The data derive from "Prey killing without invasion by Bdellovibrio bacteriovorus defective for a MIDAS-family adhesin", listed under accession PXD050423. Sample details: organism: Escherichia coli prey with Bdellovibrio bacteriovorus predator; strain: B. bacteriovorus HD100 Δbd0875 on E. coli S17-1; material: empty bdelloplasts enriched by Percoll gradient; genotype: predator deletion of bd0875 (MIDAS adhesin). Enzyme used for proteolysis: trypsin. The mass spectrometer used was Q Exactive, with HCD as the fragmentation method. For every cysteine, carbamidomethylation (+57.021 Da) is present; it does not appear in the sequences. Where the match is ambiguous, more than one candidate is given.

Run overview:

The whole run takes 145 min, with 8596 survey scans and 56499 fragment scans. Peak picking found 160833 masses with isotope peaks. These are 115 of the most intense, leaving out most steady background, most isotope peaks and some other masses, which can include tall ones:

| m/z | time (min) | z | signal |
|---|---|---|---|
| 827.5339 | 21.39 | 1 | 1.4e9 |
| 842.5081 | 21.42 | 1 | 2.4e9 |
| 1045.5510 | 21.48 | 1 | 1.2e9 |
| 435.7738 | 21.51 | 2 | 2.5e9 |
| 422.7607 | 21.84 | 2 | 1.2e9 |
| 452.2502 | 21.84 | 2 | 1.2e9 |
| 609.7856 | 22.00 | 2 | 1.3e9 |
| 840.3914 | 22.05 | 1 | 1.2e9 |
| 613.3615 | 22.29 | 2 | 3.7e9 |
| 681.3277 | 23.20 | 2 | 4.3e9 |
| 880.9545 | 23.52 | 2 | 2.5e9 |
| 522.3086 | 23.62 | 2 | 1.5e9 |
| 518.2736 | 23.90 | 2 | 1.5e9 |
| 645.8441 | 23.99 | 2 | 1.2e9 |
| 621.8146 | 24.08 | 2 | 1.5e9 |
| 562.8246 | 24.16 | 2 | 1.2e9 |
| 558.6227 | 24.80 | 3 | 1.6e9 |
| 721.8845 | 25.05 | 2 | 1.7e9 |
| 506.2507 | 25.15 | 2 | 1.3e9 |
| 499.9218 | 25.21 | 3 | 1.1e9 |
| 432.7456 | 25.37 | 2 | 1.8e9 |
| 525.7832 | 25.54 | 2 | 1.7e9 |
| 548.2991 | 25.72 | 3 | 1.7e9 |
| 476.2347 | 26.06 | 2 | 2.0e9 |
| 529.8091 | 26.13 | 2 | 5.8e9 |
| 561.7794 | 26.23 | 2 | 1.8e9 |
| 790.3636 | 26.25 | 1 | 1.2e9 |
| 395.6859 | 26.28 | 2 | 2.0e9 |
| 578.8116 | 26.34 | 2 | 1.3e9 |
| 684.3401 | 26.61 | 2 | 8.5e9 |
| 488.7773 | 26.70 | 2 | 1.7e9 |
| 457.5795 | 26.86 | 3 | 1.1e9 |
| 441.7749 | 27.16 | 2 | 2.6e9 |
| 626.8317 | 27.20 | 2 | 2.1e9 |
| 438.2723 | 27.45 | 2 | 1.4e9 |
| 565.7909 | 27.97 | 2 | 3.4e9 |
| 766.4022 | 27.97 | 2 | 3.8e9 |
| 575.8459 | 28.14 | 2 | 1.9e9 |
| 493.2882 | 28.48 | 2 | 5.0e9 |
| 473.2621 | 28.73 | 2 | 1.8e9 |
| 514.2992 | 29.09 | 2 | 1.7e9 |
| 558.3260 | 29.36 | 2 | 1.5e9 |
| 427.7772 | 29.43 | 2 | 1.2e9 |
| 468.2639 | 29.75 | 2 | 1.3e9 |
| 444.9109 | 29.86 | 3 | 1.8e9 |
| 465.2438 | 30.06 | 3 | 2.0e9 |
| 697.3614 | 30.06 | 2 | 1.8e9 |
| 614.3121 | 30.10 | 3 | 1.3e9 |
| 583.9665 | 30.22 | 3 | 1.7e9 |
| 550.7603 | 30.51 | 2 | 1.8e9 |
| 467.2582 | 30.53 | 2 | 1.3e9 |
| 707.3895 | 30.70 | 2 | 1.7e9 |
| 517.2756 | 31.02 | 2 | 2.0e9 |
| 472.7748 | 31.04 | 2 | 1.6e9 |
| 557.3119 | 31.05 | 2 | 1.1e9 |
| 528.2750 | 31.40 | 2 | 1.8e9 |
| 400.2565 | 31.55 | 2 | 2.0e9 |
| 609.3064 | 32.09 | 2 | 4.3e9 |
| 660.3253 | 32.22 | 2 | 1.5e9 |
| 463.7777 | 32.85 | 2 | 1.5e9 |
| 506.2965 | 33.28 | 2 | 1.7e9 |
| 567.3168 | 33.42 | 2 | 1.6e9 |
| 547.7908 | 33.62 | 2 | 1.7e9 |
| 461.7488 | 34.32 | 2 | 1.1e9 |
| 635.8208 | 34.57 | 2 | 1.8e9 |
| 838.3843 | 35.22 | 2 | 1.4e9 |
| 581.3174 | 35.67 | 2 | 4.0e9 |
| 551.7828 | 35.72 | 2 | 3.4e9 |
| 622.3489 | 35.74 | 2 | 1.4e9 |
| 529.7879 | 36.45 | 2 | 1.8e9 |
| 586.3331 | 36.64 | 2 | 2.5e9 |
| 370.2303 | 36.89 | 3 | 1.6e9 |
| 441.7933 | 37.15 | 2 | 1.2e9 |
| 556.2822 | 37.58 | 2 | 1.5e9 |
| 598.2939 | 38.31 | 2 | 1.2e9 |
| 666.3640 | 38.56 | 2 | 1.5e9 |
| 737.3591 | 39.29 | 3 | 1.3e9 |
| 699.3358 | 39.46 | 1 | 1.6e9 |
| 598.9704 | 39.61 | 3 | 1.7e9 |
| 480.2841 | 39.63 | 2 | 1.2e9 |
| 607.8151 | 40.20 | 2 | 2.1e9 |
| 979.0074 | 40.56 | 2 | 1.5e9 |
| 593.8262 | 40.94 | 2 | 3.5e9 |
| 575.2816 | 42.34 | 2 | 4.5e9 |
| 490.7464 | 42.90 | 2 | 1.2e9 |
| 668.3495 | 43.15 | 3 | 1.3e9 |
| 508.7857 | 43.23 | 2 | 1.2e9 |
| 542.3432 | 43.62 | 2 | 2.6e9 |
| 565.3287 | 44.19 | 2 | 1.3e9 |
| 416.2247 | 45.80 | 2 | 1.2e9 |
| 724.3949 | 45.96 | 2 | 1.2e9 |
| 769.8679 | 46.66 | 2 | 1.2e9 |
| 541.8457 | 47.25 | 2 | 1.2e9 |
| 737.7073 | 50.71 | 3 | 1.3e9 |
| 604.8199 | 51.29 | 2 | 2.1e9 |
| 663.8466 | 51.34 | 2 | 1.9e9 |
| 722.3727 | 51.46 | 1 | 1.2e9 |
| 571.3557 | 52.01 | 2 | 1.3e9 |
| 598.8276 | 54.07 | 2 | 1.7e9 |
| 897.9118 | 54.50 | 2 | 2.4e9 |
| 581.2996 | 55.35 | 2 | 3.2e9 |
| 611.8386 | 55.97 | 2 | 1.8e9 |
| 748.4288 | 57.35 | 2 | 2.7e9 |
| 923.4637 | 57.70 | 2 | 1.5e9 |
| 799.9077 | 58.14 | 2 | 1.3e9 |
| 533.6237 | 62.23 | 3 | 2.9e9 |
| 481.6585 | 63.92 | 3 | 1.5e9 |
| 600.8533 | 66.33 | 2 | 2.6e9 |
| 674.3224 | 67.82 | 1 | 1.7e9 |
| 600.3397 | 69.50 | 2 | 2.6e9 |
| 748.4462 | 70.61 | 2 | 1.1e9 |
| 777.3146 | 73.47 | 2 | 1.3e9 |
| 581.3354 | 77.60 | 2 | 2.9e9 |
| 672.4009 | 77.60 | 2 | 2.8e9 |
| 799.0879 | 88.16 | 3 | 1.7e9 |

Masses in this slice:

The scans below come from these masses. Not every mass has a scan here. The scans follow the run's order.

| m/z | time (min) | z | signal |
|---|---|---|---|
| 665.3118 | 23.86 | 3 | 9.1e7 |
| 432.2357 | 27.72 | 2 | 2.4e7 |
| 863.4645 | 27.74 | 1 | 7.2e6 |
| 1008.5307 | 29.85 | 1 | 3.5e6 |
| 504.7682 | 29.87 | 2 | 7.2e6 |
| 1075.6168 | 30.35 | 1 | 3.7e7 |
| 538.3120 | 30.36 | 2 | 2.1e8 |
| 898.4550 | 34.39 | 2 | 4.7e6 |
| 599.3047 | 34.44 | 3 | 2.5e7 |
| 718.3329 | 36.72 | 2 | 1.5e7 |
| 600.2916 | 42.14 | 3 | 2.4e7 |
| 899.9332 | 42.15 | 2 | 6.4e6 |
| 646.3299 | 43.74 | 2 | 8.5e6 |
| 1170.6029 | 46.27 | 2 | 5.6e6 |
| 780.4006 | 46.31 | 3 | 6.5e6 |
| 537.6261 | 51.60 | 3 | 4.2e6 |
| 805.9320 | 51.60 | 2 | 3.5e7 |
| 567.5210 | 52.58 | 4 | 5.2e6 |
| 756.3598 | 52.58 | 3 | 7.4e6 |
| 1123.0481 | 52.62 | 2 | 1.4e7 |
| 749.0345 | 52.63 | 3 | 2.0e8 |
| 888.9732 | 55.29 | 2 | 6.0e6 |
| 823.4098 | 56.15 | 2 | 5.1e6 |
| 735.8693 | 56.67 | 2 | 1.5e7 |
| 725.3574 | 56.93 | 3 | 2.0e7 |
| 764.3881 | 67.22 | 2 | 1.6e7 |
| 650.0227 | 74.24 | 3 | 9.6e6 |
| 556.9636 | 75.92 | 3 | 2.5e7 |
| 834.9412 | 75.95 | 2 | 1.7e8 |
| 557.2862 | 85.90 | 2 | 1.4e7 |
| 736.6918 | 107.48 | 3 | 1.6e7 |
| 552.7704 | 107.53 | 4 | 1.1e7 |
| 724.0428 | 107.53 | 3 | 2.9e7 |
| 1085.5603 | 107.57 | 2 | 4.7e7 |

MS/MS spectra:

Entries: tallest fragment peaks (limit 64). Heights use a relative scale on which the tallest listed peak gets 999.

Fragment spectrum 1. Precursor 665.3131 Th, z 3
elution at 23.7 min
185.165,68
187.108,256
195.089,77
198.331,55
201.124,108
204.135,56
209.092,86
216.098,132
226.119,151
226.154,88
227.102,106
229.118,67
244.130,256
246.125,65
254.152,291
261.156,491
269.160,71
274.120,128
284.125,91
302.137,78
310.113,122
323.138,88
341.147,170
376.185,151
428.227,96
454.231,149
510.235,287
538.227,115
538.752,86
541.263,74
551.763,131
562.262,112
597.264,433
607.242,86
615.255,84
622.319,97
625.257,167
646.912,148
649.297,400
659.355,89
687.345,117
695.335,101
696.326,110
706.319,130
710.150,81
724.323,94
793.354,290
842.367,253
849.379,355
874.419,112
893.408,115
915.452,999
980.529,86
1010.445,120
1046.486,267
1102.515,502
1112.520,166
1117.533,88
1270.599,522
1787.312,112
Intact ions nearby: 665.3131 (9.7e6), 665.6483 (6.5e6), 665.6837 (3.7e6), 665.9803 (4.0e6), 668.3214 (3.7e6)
Labelled peaks: 261.156 is y2, 376.185 is y3, 562.262 is y4, 649.297 is y5, 849.379 is y7, 1102.515 is y10, 551.763 is y10^2, 1270.599 is y12, 187.108 is b2, 302.137 is b3, 724.323 is b7, 1046.486 is b11, 244.130 is y2-NH3, 695.335 is y13-H2O^2, 284.125 is b3-H2O, 706.319 is b7-H2O, 874.419 is b9-H2O, 226.119 is int APG, 254.152 is int PGV, 310.113 is int DGH, 454.231 is int PGVAE, 541.263 is int PGVAES
Rank 1: VSDLDGHPAPGVAESWDNK (secure, 99%)

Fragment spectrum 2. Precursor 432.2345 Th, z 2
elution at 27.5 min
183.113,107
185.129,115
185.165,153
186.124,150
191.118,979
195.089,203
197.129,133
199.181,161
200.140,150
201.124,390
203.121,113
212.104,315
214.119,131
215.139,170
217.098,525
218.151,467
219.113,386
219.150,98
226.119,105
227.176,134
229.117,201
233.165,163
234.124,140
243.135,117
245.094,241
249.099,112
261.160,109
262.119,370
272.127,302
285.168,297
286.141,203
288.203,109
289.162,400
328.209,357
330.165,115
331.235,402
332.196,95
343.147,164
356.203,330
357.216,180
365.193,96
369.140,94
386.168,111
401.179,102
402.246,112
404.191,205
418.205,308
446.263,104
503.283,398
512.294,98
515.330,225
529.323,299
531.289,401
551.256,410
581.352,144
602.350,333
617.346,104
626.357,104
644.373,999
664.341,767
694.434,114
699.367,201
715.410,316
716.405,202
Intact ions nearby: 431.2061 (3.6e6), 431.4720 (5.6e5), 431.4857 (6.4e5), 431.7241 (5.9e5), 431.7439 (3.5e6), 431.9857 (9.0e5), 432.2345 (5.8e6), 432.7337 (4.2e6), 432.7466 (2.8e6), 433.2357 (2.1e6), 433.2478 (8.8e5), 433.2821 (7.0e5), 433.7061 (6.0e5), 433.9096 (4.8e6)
Labelled peaks: 218.151 is y2, 331.235 is y3, 446.263 is y4, 503.283 is y5, 602.350 is y6, 262.119 is b2, 418.205 is b4, 200.140 is y2-H2O, 201.124 is y2-NH3, 699.367 is y7-NH3, 245.094 is b2-NH3, 401.179 is b4-NH3, 234.124 is a2, 272.127 is int VGD, 286.141 is int GDI, 386.168 is int NVGD
Rank 1: FNVGDIAK (secure, 99%)

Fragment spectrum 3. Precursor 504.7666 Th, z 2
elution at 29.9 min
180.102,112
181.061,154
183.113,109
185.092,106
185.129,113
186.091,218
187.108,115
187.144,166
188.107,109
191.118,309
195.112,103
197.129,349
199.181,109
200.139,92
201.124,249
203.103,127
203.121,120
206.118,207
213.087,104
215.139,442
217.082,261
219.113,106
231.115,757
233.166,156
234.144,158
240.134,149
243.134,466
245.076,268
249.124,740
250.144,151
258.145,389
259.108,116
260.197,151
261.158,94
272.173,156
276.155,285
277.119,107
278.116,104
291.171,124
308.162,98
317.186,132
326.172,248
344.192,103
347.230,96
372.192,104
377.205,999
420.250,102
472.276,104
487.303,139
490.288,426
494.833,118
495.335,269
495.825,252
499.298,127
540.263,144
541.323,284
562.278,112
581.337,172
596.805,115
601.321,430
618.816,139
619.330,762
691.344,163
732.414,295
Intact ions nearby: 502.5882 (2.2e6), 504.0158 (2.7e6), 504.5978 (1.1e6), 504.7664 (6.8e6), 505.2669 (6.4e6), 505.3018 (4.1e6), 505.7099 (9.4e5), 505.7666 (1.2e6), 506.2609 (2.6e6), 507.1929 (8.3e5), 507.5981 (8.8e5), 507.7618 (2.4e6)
Labelled peaks: 276.155 is y2, 377.205 is y3, 490.288 is y4, 619.330 is y5, 732.414 is y6, 277.119 is b2, 258.145 is y2-H2O, 472.276 is y4-H2O, 601.321 is y5-H2O, 259.108 is b2-H2O, 372.192 is b3-H2O, 249.124 is a2
Rank 1: EFIEITEK (secure, 99%)

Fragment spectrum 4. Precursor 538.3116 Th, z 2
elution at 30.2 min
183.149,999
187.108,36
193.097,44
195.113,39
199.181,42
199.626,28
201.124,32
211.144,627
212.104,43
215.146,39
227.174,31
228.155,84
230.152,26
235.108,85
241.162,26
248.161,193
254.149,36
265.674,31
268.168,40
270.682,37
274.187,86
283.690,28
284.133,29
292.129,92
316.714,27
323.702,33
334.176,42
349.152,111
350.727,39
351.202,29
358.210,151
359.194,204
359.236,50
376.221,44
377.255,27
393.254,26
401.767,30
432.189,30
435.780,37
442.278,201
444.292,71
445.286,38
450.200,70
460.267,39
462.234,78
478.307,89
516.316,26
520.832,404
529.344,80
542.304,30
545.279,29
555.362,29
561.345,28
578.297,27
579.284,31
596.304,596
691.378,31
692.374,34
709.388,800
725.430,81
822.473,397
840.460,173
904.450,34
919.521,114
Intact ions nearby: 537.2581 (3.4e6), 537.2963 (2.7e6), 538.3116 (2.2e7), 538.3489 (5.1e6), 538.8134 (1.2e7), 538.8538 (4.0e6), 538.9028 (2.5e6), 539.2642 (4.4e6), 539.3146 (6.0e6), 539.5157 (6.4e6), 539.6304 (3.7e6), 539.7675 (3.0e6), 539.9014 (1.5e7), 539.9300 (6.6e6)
Labelled peaks: 248.161 is y2, 376.221 is y3, 596.304 is y5, 709.388 is y6, 822.473 is y7, 919.521 is y8, 460.267 is y8^2, 254.149 is b3, 230.152 is y2-H2O, 358.210 is y3-H2O, 359.194 is y3-NH3, 578.297 is y5-H2O, 579.284 is y5-NH3, 691.378 is y6-H2O, 334.176 is int IGY, 349.152 is int GYQ, 450.200 is int GYQT, 462.234 is int IGYQ
Rank 1: GVPLIGYQTK (secure, 99%)

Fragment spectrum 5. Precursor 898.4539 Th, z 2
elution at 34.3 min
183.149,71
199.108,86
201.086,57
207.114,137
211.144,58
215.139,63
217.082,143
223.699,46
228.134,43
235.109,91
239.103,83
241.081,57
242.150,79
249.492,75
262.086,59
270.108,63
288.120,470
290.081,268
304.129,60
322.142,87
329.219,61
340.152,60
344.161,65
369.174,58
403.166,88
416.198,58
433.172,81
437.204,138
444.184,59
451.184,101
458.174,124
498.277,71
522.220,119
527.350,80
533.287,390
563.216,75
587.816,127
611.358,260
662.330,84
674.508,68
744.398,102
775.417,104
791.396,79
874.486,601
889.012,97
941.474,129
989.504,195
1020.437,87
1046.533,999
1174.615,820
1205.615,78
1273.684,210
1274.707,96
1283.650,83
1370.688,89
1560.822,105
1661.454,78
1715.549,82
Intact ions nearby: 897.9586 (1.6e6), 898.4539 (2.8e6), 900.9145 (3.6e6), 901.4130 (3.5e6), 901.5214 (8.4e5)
Labelled peaks: 533.287 is y4, 662.330 is y5, 775.417 is y6, 874.486 is y7, 989.504 is y8, 1046.533 is y9, 1174.615 is y10, 587.816 is y10^2, 1273.684 is y11, 1560.822 is y14, 235.109 is b2, 322.142 is b3, 451.184 is b4, 522.220 is b5, 304.129 is b3-H2O, 433.172 is b4-H2O, 207.114 is a2, 201.086 is int EA, 217.082 is int SE, 228.134 is int NI, 270.108 is int SEA-H2O, 288.120 is int SEA
Rank 1: AYSEAVKGDVLEMNIR picked at isotope +1 (probable, 90%)

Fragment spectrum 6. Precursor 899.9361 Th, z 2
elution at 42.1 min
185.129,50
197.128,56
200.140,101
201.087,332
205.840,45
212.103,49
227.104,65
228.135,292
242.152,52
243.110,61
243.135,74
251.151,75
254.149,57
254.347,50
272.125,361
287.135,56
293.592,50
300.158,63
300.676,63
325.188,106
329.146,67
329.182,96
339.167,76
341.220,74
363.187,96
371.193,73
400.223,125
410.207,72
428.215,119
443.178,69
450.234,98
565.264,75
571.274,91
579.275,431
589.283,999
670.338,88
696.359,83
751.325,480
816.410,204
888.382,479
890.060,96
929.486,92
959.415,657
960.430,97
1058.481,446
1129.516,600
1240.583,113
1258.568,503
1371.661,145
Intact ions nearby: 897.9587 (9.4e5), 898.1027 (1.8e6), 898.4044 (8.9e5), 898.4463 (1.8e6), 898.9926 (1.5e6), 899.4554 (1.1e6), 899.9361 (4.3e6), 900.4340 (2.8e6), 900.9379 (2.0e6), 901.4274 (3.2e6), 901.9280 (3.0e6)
Labelled peaks: 450.234 is y4, 579.275 is y5, 751.325 is y7, 888.382 is y8, 959.415 is y9, 1058.481 is y10, 1129.516 is y11, 565.264 is y11^2, 1258.568 is y12, 1371.661 is y13, 228.135 is b3, 428.215 is b5, 670.338 is b7, 339.167 is b4-H2O, 410.207 is b5-H2O, 200.140 is a3, 400.223 is a5, 185.129 is int AI, 201.087 is int AE, 242.152 is int AVA, 243.135 is int IE, 272.125 is int AEA, 300.158 is int VAE, 371.193 is int VAEA
Rank 1: GVAEAIEAVAHGDESTSR (secure, 99%)

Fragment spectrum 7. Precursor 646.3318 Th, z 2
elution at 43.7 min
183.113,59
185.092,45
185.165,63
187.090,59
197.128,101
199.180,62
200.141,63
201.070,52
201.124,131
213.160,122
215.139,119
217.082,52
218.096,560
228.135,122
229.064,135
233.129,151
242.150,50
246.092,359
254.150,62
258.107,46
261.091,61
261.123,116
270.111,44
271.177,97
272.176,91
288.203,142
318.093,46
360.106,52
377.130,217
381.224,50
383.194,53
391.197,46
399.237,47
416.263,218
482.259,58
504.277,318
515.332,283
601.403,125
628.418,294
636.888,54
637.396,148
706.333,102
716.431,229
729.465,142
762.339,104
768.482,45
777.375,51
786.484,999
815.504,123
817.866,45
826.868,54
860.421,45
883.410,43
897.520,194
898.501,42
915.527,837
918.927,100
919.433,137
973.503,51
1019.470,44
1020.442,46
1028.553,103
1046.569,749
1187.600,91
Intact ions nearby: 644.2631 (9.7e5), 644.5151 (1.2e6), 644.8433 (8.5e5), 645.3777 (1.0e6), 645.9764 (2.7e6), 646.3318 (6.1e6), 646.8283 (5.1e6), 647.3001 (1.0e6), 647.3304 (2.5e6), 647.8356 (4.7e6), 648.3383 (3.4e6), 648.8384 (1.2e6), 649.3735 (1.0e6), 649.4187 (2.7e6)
Labelled peaks: 288.203 is y2, 416.263 is y3, 515.332 is y4, 628.418 is y5, 729.465 is y6, 786.484 is y7, 915.527 is y8, 1046.569 is y9, 246.092 is b2, 377.130 is b3, 271.177 is y2-NH3, 399.237 is y3-NH3, 768.482 is y7-H2O, 897.520 is y8-H2O, 898.501 is y8-NH3, 1028.553 is y9-H2O, 229.064 is b2-NH3, 360.106 is b3-NH3, 218.096 is a2, 185.165 is int LV-CO, 197.128 is int TL-H2O, 200.141 is int VQ-CO, 213.160 is int LV, 215.139 is int TL, 228.135 is int VQ, 242.150 is int QI, 261.091 is int ME
Rank 1: NMMEGTLVQIR (secure, 99%)

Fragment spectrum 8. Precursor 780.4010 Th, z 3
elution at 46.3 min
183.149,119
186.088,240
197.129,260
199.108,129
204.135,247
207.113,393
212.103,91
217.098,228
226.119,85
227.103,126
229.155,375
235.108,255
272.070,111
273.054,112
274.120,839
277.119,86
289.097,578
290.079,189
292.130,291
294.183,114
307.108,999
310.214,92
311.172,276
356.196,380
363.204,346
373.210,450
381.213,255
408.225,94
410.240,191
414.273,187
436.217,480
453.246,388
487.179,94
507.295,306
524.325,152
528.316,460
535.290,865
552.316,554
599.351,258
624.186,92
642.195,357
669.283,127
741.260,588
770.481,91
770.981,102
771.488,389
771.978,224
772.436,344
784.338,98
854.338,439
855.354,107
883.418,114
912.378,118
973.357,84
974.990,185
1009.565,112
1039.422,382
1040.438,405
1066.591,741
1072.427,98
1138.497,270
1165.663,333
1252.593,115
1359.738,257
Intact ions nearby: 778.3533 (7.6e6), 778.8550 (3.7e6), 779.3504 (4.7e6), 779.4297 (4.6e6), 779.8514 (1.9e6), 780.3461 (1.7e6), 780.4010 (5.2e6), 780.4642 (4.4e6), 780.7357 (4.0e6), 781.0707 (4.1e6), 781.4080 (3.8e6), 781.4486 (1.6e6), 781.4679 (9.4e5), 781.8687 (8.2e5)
Labelled peaks: 204.135 is y2, 414.273 is y4, 528.316 is y6, 599.351 is y7, 1009.565 is y11, 1066.591 is y12, 1165.663 is y13, 1359.738 is y15, 974.990 is y21^2, 235.108 is b2, 292.130 is b3, 217.098 is b2-H2O, 274.120 is b3-H2O, 207.113 is a2, 186.088 is int AGG, 212.103 is int GGP, 289.097 is int GAC
Rank 1: FSGVSTGACIGHVGPEALAGGPIGK (probable, 90%)

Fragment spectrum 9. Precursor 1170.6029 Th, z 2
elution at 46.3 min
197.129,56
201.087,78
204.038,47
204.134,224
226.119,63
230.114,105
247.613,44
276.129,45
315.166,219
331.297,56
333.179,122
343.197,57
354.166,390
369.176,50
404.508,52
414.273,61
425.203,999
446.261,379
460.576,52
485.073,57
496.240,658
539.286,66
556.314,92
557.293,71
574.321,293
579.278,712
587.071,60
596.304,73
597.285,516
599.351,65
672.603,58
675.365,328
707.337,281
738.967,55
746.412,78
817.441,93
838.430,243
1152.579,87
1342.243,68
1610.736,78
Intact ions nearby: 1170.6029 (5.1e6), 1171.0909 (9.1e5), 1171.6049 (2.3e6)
Labelled peaks: 204.134 is y2, 414.273 is y4, 599.351 is y7, 579.278 is b6, 707.337 is b8, 230.114 is int TGA, 539.286 is int PEALAG
Rank 1: FSGVSTGACIGHVGPEALAGGPIGK picked at isotope +1 (uncertain, 45%)

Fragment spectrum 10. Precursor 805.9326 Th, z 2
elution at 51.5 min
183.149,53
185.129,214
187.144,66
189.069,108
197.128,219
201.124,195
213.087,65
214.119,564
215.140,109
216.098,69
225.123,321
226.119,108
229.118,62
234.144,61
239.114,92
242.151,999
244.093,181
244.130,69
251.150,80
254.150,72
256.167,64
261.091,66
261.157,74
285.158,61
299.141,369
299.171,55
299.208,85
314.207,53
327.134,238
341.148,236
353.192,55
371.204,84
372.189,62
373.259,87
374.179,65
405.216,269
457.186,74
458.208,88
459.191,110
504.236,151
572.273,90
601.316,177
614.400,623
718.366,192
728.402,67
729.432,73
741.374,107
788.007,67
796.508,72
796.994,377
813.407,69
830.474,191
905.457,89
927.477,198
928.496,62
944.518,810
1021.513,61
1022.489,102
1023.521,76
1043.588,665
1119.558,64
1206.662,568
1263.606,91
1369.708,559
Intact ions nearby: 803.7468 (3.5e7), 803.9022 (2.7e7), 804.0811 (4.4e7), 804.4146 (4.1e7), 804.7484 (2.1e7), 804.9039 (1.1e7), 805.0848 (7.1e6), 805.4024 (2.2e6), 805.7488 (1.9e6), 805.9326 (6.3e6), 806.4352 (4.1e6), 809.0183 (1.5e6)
Labelled peaks: 373.259 is y3, 614.400 is y5, 729.432 is y6, 830.474 is y7, 944.518 is y8, 1043.588 is y9, 1206.662 is y10, 1369.708 is y11, 242.151 is b2, 405.216 is b3, 225.123 is b2-NH3, 214.119 is int VN, 216.098 is int NT, 244.093 is int DQ, 299.141 is int YY-CO, 327.134 is int YY
Rank 1: LQYYVNTDQLVVR (secure, 99%)

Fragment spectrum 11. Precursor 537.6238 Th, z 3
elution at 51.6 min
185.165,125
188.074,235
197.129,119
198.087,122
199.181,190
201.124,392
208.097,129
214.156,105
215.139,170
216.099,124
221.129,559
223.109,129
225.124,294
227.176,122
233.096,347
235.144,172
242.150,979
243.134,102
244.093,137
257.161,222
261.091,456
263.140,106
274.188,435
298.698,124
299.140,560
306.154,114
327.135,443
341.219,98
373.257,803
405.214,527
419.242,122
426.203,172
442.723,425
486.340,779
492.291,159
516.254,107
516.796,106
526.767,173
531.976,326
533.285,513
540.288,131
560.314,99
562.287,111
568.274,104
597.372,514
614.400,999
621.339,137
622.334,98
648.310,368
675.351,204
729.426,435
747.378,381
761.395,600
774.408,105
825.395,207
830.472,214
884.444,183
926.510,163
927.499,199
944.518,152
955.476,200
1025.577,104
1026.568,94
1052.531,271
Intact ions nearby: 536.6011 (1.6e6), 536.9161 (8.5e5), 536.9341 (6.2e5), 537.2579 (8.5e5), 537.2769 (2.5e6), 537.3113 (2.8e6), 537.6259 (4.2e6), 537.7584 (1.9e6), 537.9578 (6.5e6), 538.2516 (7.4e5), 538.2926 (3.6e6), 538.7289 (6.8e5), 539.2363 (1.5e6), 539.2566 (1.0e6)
The same neutral mass as scan 10, at another charge and at about the same time. Recurring here: that scan's b2, b3, y3, y5, y6, y7 and y8.
Labelled peaks: 274.188 is y2, 373.257 is y3, 486.340 is y4, 614.400 is y5, 729.426 is y6, 830.472 is y7, 944.518 is y8, 242.150 is b2, 405.214 is b3, 568.274 is b4, 257.161 is y2-NH3, 597.372 is y5-NH3, 926.510 is y8-H2O, 927.499 is y8-NH3, 1025.577 is y9-H2O, 1026.568 is y9-NH3, 225.124 is b2-NH3, 214.156 is a2, 198.087 is int NT-H2O, 216.099 is int NT, 235.144 is int YV-CO, 244.093 is int DQ, 263.140 is int YV, 299.140 is int YY-CO, 327.135 is int YY, 341.219 is int QLV, 426.203 is int YYV
Rank 1: LQYYVNTDQLVVR (secure, 99%)

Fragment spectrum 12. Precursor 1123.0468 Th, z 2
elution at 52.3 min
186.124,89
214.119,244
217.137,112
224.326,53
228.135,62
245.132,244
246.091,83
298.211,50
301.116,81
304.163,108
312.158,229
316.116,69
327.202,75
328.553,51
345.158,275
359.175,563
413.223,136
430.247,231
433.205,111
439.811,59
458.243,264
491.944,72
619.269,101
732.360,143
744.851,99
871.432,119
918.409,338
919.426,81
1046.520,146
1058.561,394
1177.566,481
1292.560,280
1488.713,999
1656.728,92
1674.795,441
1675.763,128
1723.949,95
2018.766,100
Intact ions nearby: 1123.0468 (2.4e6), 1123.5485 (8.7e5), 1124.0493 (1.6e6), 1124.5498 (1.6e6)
Labelled peaks: 304.163 is y2, 433.205 is y3, 619.269 is y5, 732.360 is y6, 918.409 is y8, 1046.520 is y9, 1177.566 is y10, 1292.560 is y11, 1488.713 is y13, 744.851 is y13^2, 1674.795 is y15, 245.132 is b2, 359.175 is b3, 458.243 is b4, 1656.728 is y15-H2O, 217.137 is a2, 430.247 is a4, 186.124 is int KG, 214.119 is int NV, 246.091 is int MN, 312.158 is int PVD, 316.116 is int GEE, 327.202 is int NVL, 345.158 is int MNV
Rank 1: IMNVLGEPVDMKGEIGEEER (secure, 99%)

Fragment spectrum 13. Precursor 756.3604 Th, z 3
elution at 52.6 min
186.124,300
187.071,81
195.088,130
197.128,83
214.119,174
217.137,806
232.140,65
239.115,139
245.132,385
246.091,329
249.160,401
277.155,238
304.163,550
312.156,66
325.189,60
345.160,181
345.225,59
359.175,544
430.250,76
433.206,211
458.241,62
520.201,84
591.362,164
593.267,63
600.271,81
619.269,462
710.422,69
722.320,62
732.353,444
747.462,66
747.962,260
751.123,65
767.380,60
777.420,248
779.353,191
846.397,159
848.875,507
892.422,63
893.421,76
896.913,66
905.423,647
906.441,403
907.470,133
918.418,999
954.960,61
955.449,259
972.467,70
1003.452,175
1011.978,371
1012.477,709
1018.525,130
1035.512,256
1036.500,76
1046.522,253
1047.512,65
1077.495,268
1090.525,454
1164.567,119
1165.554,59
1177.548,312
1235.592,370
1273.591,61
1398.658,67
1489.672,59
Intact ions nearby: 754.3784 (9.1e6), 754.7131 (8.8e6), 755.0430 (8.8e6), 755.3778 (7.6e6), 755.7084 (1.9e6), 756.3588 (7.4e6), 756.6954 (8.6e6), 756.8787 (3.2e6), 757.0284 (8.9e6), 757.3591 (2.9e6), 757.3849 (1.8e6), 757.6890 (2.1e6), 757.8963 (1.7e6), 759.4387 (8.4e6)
Against scan 12, the neutral mass is about 21.98 Da heavier. Shared peaks include scan 12's b4, y2, y3, y5, y6, y8, y9 and y10.
Labelled peaks: 304.163 is y2, 433.206 is y3, 619.269 is y5, 732.353 is y6, 918.418 is y8, 1046.522 is y9, 1177.548 is y10, 848.875 is y15^2, 905.423 is y16^2, 954.960 is y17^2, 1011.978 is y18^2, 1077.495 is y19^2, 245.132 is b2, 359.175 is b3, 458.241 is b4, 1090.525 is b10, 896.913 is y16-NH3^2, 1003.452 is y18-NH3^2, 217.137 is a2, 430.250 is a4, 186.124 is int KG, 187.071 is int GE, 197.128 is int PV, 214.119 is int NV, 246.091 is int MN, 312.156 is int PVD, 345.160 is int MNV, 1012.477 is y18^2 13C
Rank 1: IMNVLGEPVDMKGEIGEEER with a sodium ion in place of a proton (+21.982 Da) (unlocalised) (probable, 90%)

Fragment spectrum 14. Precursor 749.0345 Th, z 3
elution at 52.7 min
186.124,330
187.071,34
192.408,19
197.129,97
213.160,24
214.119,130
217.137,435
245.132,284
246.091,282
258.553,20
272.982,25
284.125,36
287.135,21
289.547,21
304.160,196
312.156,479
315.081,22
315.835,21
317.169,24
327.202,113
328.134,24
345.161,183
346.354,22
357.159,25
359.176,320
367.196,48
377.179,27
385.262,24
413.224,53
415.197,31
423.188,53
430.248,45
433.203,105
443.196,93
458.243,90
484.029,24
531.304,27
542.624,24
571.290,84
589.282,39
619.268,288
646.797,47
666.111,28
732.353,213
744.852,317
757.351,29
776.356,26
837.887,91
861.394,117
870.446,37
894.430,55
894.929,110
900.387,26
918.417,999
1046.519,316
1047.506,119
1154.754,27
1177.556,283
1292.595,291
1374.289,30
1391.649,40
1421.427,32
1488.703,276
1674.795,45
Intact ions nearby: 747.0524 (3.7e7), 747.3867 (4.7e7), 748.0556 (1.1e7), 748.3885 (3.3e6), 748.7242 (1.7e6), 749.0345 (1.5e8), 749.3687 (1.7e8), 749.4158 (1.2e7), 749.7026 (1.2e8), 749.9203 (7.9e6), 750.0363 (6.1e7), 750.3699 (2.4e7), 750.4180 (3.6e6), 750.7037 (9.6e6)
The same neutral mass as scan 12, in a different charge state and at about the same time. Shared peaks include that scan's y3, y5, y6, y8, y9, y10, y13 and y13^2.
Labelled peaks: 304.160 is y2, 433.203 is y3, 619.268 is y5, 732.353 is y6, 861.394 is y7, 918.417 is y8, 1046.519 is y9, 1177.556 is y10, 589.282 is y10^2, 1292.595 is y11, 646.797 is y11^2, 1391.649 is y12, 1488.703 is y13, 744.852 is y13^2, 837.887 is y15^2, 894.430 is y16^2, 245.132 is b2, 359.176 is b3, 458.243 is b4, 287.135 is y2-NH3, 415.197 is y3-H2O, 217.137 is a2, 430.248 is a4, 186.124 is int KG, 187.071 is int GE, 197.129 is int PV, 213.160 is int VL, 214.119 is int NV, 246.091 is int MN, 284.125 is int GEP, 312.156 is int PVD, 327.202 is int NVL, 345.161 is int MNV, 443.196 is int PVDM, 571.290 is int PVDMK, 894.929 is y16^2 13C
Rank 1: IMNVLGEPVDMKGEIGEEER (secure, 99%)

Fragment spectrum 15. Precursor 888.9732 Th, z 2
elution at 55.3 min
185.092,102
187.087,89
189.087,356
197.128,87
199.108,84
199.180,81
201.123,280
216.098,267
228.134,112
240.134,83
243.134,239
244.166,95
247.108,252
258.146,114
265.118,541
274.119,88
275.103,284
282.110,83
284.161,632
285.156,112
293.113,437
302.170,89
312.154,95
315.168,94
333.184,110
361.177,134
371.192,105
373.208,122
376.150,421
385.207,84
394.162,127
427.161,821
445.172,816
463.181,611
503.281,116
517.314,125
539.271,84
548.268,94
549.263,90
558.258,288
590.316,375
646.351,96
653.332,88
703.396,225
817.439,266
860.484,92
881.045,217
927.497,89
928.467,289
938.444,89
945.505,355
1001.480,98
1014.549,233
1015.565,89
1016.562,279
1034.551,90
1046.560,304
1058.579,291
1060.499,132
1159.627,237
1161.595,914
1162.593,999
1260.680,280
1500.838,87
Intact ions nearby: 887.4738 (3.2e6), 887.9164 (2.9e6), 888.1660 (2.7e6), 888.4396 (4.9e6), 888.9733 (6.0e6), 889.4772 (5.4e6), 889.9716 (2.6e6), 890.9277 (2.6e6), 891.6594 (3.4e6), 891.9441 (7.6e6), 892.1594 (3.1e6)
Labelled peaks: 503.281 is y4, 590.316 is y5, 703.396 is y6, 817.439 is y7, 945.505 is y8, 1058.579 is y9, 1159.627 is y10, 1260.680 is y11, 189.087 is b2, 302.170 is b3, 258.146 is y2-H2O, 927.497 is y8-H2O, 928.467 is y8-NH3, 284.161 is b3-H2O, 371.192 is b4-H2O, 315.168 is int NLS
Rank 1: TSISQTTLQNLSNLEK (secure, 99%)

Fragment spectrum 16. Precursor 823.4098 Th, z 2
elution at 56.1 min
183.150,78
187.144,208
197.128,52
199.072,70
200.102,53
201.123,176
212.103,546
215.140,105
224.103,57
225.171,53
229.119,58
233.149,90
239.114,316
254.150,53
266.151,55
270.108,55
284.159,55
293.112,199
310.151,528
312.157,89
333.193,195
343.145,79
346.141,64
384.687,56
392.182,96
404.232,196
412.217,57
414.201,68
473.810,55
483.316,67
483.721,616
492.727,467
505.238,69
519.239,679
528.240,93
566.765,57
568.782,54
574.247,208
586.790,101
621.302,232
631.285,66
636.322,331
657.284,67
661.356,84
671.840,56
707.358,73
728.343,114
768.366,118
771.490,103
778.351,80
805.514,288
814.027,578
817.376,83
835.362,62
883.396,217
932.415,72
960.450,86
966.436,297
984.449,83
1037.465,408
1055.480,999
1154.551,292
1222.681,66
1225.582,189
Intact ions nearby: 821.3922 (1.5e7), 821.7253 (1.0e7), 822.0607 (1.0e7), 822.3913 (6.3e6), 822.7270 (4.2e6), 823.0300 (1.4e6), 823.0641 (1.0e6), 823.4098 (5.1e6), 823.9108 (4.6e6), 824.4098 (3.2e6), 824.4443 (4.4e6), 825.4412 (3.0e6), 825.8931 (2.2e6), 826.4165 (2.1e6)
Labelled peaks: 233.149 is y2, 239.114 is b2, 310.151 is b3, 621.302 is b6, 768.366 is b7, 883.396 is b8, 984.449 is b9, 492.727 is b9^2, 1055.480 is b10, 528.240 is b10^2, 1154.551 is b11, 1225.582 is b12, 215.140 is y2-H2O, 966.436 is b9-H2O, 483.721 is b9-H2O^2, 1037.465 is b10-H2O, 519.239 is b10-H2O^2, 568.782 is b11-H2O^2, 197.128 is int PV, 312.157 is int PVD
Rank 1: THAPVDFDTAVASTIT (secure, 99%)

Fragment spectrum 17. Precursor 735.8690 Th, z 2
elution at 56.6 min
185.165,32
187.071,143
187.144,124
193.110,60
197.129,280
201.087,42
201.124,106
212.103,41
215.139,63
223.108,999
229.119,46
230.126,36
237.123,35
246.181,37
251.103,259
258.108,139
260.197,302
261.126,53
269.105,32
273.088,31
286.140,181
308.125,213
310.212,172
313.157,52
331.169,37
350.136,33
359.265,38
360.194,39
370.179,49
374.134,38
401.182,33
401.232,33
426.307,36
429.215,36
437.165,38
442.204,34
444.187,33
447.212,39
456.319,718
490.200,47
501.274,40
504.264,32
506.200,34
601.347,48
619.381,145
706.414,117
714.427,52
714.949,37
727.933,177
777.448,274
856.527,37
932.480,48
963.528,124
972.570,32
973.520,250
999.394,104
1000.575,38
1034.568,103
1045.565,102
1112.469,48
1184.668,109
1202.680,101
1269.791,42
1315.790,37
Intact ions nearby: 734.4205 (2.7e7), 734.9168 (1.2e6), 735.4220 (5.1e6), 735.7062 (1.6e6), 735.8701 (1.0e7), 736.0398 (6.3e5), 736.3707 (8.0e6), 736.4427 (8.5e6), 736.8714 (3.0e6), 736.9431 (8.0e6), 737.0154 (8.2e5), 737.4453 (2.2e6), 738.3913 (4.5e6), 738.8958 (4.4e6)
Labelled peaks: 260.197 is y2, 359.265 is y3, 456.319 is y4, 619.381 is y5, 706.414 is y6, 777.448 is y7, 963.528 is y8, 1034.568 is y9, 251.103 is b2, 308.125 is b3, 437.165 is b4, 1112.469 is b10, 223.108 is a2, 187.071 is int GE, 197.129 is int PV, 201.087 is int EA, 258.108 is int GEA, 261.126 is int YP, 310.212 is int PVL, 350.136 is int YGE, 360.194 is int YPV, 444.187 is int GEAW
Rank 1: SYGEAWASYPVLK (secure, 99%)

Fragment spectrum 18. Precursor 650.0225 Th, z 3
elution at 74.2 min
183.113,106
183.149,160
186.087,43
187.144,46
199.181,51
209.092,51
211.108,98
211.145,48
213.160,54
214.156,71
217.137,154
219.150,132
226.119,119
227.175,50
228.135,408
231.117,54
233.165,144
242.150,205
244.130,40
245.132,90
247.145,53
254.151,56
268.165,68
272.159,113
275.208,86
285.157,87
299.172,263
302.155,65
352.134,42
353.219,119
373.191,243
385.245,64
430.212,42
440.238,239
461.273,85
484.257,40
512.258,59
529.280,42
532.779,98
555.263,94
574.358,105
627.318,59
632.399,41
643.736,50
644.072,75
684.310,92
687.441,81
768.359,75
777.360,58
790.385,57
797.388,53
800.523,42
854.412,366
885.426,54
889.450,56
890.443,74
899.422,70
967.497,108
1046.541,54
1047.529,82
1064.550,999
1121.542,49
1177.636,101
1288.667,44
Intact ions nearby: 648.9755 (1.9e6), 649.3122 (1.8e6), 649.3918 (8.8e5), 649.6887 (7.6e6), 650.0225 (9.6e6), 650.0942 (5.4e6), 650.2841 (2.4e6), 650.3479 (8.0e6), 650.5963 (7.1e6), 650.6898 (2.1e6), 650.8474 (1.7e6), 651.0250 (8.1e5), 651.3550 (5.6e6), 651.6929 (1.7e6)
Labelled peaks: nothing assigned
Rank 1: unidentified

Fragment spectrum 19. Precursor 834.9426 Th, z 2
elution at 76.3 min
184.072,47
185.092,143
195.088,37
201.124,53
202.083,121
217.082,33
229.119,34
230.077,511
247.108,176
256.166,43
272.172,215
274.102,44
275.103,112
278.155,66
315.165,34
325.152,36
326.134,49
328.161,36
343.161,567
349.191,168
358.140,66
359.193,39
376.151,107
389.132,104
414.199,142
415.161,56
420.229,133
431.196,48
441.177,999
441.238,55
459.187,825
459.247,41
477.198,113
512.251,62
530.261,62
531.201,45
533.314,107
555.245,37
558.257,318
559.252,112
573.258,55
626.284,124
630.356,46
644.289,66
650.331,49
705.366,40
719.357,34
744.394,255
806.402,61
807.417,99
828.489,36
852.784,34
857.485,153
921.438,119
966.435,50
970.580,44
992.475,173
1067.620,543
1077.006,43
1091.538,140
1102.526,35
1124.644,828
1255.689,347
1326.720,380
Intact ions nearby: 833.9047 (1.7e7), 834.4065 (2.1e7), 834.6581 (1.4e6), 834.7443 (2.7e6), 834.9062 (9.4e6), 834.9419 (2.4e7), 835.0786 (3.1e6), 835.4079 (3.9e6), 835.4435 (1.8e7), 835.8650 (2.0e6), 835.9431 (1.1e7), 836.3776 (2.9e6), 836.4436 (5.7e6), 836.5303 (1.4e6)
Labelled peaks: 630.356 is y6, 744.394 is y7, 857.485 is y8, 1067.620 is y10, 1124.644 is y11, 1255.689 is y12, 1326.720 is y13, 230.077 is b2, 343.161 is b3, 414.199 is b4, 325.152 is b3-H2O, 326.134 is b3-NH3, 202.083 is a2, 315.165 is a3, 201.124 is int DI-CO, 229.119 is int DI, 256.166 is int AAL, 328.161 is int NAAA, 431.196 is int DIAM
Rank 1: NDIAMGPLINAAALER (secure, 99%)

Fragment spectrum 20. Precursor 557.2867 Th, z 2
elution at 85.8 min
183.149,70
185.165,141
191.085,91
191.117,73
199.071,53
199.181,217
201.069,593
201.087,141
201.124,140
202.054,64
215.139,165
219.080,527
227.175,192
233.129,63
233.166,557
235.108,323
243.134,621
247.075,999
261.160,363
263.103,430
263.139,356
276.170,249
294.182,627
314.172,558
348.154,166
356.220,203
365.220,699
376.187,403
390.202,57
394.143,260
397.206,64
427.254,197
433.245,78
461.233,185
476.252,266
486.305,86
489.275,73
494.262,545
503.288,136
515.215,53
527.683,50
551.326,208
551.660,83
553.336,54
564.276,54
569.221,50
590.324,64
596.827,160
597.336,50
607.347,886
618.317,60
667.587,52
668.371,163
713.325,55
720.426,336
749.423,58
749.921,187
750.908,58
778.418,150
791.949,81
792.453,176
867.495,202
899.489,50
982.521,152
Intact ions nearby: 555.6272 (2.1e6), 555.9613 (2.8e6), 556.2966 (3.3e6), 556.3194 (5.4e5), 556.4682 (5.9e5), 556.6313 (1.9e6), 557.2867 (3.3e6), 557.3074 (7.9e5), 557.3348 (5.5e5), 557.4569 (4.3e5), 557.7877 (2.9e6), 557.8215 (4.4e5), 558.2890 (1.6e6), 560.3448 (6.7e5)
Labelled peaks: 294.182 is y2, 365.220 is y3, 494.262 is y4, 607.347 is y5, 720.426 is y6, 867.495 is y7, 982.521 is y8, 247.075 is b2, 394.143 is b3, 276.170 is y2-H2O, 476.252 is y4-H2O, 590.324 is y5-NH3, 219.080 is a2, 314.172 is int IEA, 348.154 is int EAF, 356.220 is int IIE, 376.187 is int DFI, 427.254 is int IIEA, 489.275 is int DFII, 503.288 is int FIIE
Rank 1: MDFIIEAFK (secure, 99%)

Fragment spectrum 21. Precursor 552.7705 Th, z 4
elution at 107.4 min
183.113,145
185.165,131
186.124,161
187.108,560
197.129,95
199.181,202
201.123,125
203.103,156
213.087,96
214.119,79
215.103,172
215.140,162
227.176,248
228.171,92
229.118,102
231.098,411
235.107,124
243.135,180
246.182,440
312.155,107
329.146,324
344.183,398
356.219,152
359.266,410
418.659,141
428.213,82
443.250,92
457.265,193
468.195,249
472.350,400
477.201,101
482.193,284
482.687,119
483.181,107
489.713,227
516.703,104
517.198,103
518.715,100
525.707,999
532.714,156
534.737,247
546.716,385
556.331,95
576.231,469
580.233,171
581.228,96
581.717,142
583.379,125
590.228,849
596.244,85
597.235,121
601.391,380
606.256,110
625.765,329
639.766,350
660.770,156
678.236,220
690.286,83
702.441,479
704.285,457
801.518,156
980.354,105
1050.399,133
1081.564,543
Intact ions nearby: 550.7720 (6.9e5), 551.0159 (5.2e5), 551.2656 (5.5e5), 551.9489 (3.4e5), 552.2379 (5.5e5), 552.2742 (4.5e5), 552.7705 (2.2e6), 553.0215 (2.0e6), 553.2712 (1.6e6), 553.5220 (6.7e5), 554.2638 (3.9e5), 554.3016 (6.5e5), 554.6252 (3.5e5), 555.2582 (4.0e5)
Labelled peaks: 246.182 is y2, 359.266 is y3, 472.350 is y4, 601.391 is y5, 702.441 is y6, 801.518 is y7, 215.103 is b2, 329.146 is b3, 428.213 is b4, 678.236 is b6, 1050.399 is b10, 228.171 is y2-H2O, 583.379 is y5-H2O, 457.265 is y8-NH3^2, 187.108 is a2, 344.183 is int TEI, 356.219 is int EIL, 443.250 is int VTEI
Rank 1: DVNVPDIGSDEVEVTEILVK with a calcium ion in place of two protons (+37.947 Da); the site is not settled (probable, 90%)

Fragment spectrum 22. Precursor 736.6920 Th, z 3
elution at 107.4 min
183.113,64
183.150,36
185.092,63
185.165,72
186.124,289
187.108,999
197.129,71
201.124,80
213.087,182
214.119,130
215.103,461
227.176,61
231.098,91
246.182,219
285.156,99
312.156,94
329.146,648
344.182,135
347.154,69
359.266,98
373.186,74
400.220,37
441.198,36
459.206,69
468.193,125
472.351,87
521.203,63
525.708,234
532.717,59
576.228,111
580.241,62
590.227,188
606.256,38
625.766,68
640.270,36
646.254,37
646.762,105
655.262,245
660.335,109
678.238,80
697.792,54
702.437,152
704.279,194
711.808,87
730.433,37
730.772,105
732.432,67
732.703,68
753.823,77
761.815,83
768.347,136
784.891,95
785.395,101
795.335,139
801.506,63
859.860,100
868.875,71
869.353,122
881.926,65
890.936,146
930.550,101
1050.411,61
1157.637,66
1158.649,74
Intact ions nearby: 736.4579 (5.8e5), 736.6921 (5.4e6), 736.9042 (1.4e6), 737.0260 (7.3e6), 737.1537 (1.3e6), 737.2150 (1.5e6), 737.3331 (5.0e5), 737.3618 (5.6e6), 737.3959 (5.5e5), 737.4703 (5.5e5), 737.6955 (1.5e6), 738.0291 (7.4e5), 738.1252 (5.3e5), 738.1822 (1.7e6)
The same neutral mass as scan 21, at another charge and at about the same time. Recurring here: scan 21's b3, b6, b10, y2, y3, y4, y6 and y7.
Labelled peaks: 246.182 is y2, 359.266 is y3, 472.351 is y4, 702.437 is y6, 801.506 is y7, 930.550 is y8, 1158.649 is y10, 890.936 is y16^2, 215.103 is b2, 329.146 is b3, 678.238 is b6, 1050.411 is b10, 881.926 is y16-H2O^2, 187.108 is a2, 183.113 is int VT-H2O, 186.124 is int VN-CO, 197.129 is int VP, 201.124 is int VT, 213.087 is int TE-H2O, 214.119 is int VN, 227.176 is int IL, 231.098 is int TE, 344.182 is int TEI, 459.206 is int EVTE
Rank 1: DVNVPDIGSDEVEVTEILVK, carrying a calcium ion in place of two protons (+37.947 Da) at an undetermined site (probable, 90%)

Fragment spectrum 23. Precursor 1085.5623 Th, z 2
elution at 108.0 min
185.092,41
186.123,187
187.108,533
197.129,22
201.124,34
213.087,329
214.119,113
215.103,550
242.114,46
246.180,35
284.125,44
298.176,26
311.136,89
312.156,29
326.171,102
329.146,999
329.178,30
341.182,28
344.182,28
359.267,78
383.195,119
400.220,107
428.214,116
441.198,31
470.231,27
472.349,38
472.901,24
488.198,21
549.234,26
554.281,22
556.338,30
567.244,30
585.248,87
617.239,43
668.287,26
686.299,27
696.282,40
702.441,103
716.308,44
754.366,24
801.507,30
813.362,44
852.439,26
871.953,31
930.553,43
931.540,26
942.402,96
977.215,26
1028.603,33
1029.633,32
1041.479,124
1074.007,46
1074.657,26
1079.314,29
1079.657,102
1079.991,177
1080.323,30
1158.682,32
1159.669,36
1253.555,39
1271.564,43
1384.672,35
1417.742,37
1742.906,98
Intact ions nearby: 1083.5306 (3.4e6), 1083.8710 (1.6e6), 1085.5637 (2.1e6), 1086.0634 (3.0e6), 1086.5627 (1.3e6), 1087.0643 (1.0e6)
Against scan 21, the neutral mass is about 37.94 Da lighter. Shared peaks include that scan's b2, b3, b4, y2, y3, y4, y6 and y7.
Labelled peaks: 246.180 is y2, 359.267 is y3, 472.349 is y4, 702.441 is y6, 801.507 is y7, 930.553 is y8, 1029.633 is y9, 1417.742 is y13, 1742.906 is y16, 871.953 is y16^2, 215.103 is b2, 329.146 is b3, 428.214 is b4, 311.136 is b3-H2O, 187.108 is a2, 400.220 is a4, 185.092 is int PD-CO, 186.123 is int VN-CO, 197.129 is int VP, 201.124 is int VT, 213.087 is int PD, 214.119 is int VN, 312.156 is int VPD, 326.171 is int PDI, 344.182 is int TEI, 383.195 is int PDIG, 585.248 is int PDIGSD
Rank 1: DVNVPDIGSDEVEVTEILVK (secure, 99%)

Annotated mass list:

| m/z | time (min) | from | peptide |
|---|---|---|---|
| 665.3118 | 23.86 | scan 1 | VSDLDGHPAPGVAESWDNK |
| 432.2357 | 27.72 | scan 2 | FNVGDIAK |
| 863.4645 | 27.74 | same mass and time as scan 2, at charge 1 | FNVGDIAK |
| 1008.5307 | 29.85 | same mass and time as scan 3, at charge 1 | EFIEITEK |
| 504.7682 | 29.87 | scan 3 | EFIEITEK |
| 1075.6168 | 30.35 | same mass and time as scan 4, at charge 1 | GVPLIGYQTK |
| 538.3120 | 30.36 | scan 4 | GVPLIGYQTK |
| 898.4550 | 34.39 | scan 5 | AYSEAVKGDVLEMNIR picked at isotope +1 |
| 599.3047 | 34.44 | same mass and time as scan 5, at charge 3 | AYSEAVKGDVLEMNIR picked at isotope +1 |
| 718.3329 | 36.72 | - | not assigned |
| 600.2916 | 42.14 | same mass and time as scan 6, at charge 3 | GVAEAIEAVAHGDESTSR |
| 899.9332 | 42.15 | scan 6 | GVAEAIEAVAHGDESTSR |
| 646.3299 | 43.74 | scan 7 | NMMEGTLVQIR |
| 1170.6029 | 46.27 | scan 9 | FSGVSTGACIGHVGPEALAGGPIGK picked at isotope +1 (only a guess) |
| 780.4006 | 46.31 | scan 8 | FSGVSTGACIGHVGPEALAGGPIGK |
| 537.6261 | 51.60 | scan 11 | LQYYVNTDQLVVR |
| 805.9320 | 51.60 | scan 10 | LQYYVNTDQLVVR |
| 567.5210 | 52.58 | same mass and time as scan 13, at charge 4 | IMNVLGEPVDMKGEIGEEER with a sodium ion in place of a proton (+21.982 Da); the site is not settled |
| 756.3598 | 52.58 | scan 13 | IMNVLGEPVDMKGEIGEEER with a sodium ion in place of a proton (+21.982 Da); the site is not settled |
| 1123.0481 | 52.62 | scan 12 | IMNVLGEPVDMKGEIGEEER |
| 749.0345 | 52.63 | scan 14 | IMNVLGEPVDMKGEIGEEER |
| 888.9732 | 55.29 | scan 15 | TSISQTTLQNLSNLEK |
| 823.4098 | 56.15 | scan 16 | THAPVDFDTAVASTIT |
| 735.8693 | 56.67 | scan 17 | SYGEAWASYPVLK |
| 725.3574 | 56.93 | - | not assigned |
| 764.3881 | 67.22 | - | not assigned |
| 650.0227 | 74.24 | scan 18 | not assigned |
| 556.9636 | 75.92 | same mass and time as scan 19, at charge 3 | NDIAMGPLINAAALER |
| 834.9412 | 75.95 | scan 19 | NDIAMGPLINAAALER |
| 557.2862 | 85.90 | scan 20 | MDFIIEAFK |
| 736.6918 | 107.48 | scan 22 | DVNVPDIGSDEVEVTEILVK with a calcium ion in place of two protons (+37.947 Da) (unlocalised) |
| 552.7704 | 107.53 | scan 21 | DVNVPDIGSDEVEVTEILVK with a calcium ion in place of two protons (+37.947 Da) (unlocalised) |
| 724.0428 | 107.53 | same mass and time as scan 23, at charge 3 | DVNVPDIGSDEVEVTEILVK |
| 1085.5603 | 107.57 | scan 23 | DVNVPDIGSDEVEVTEILVK |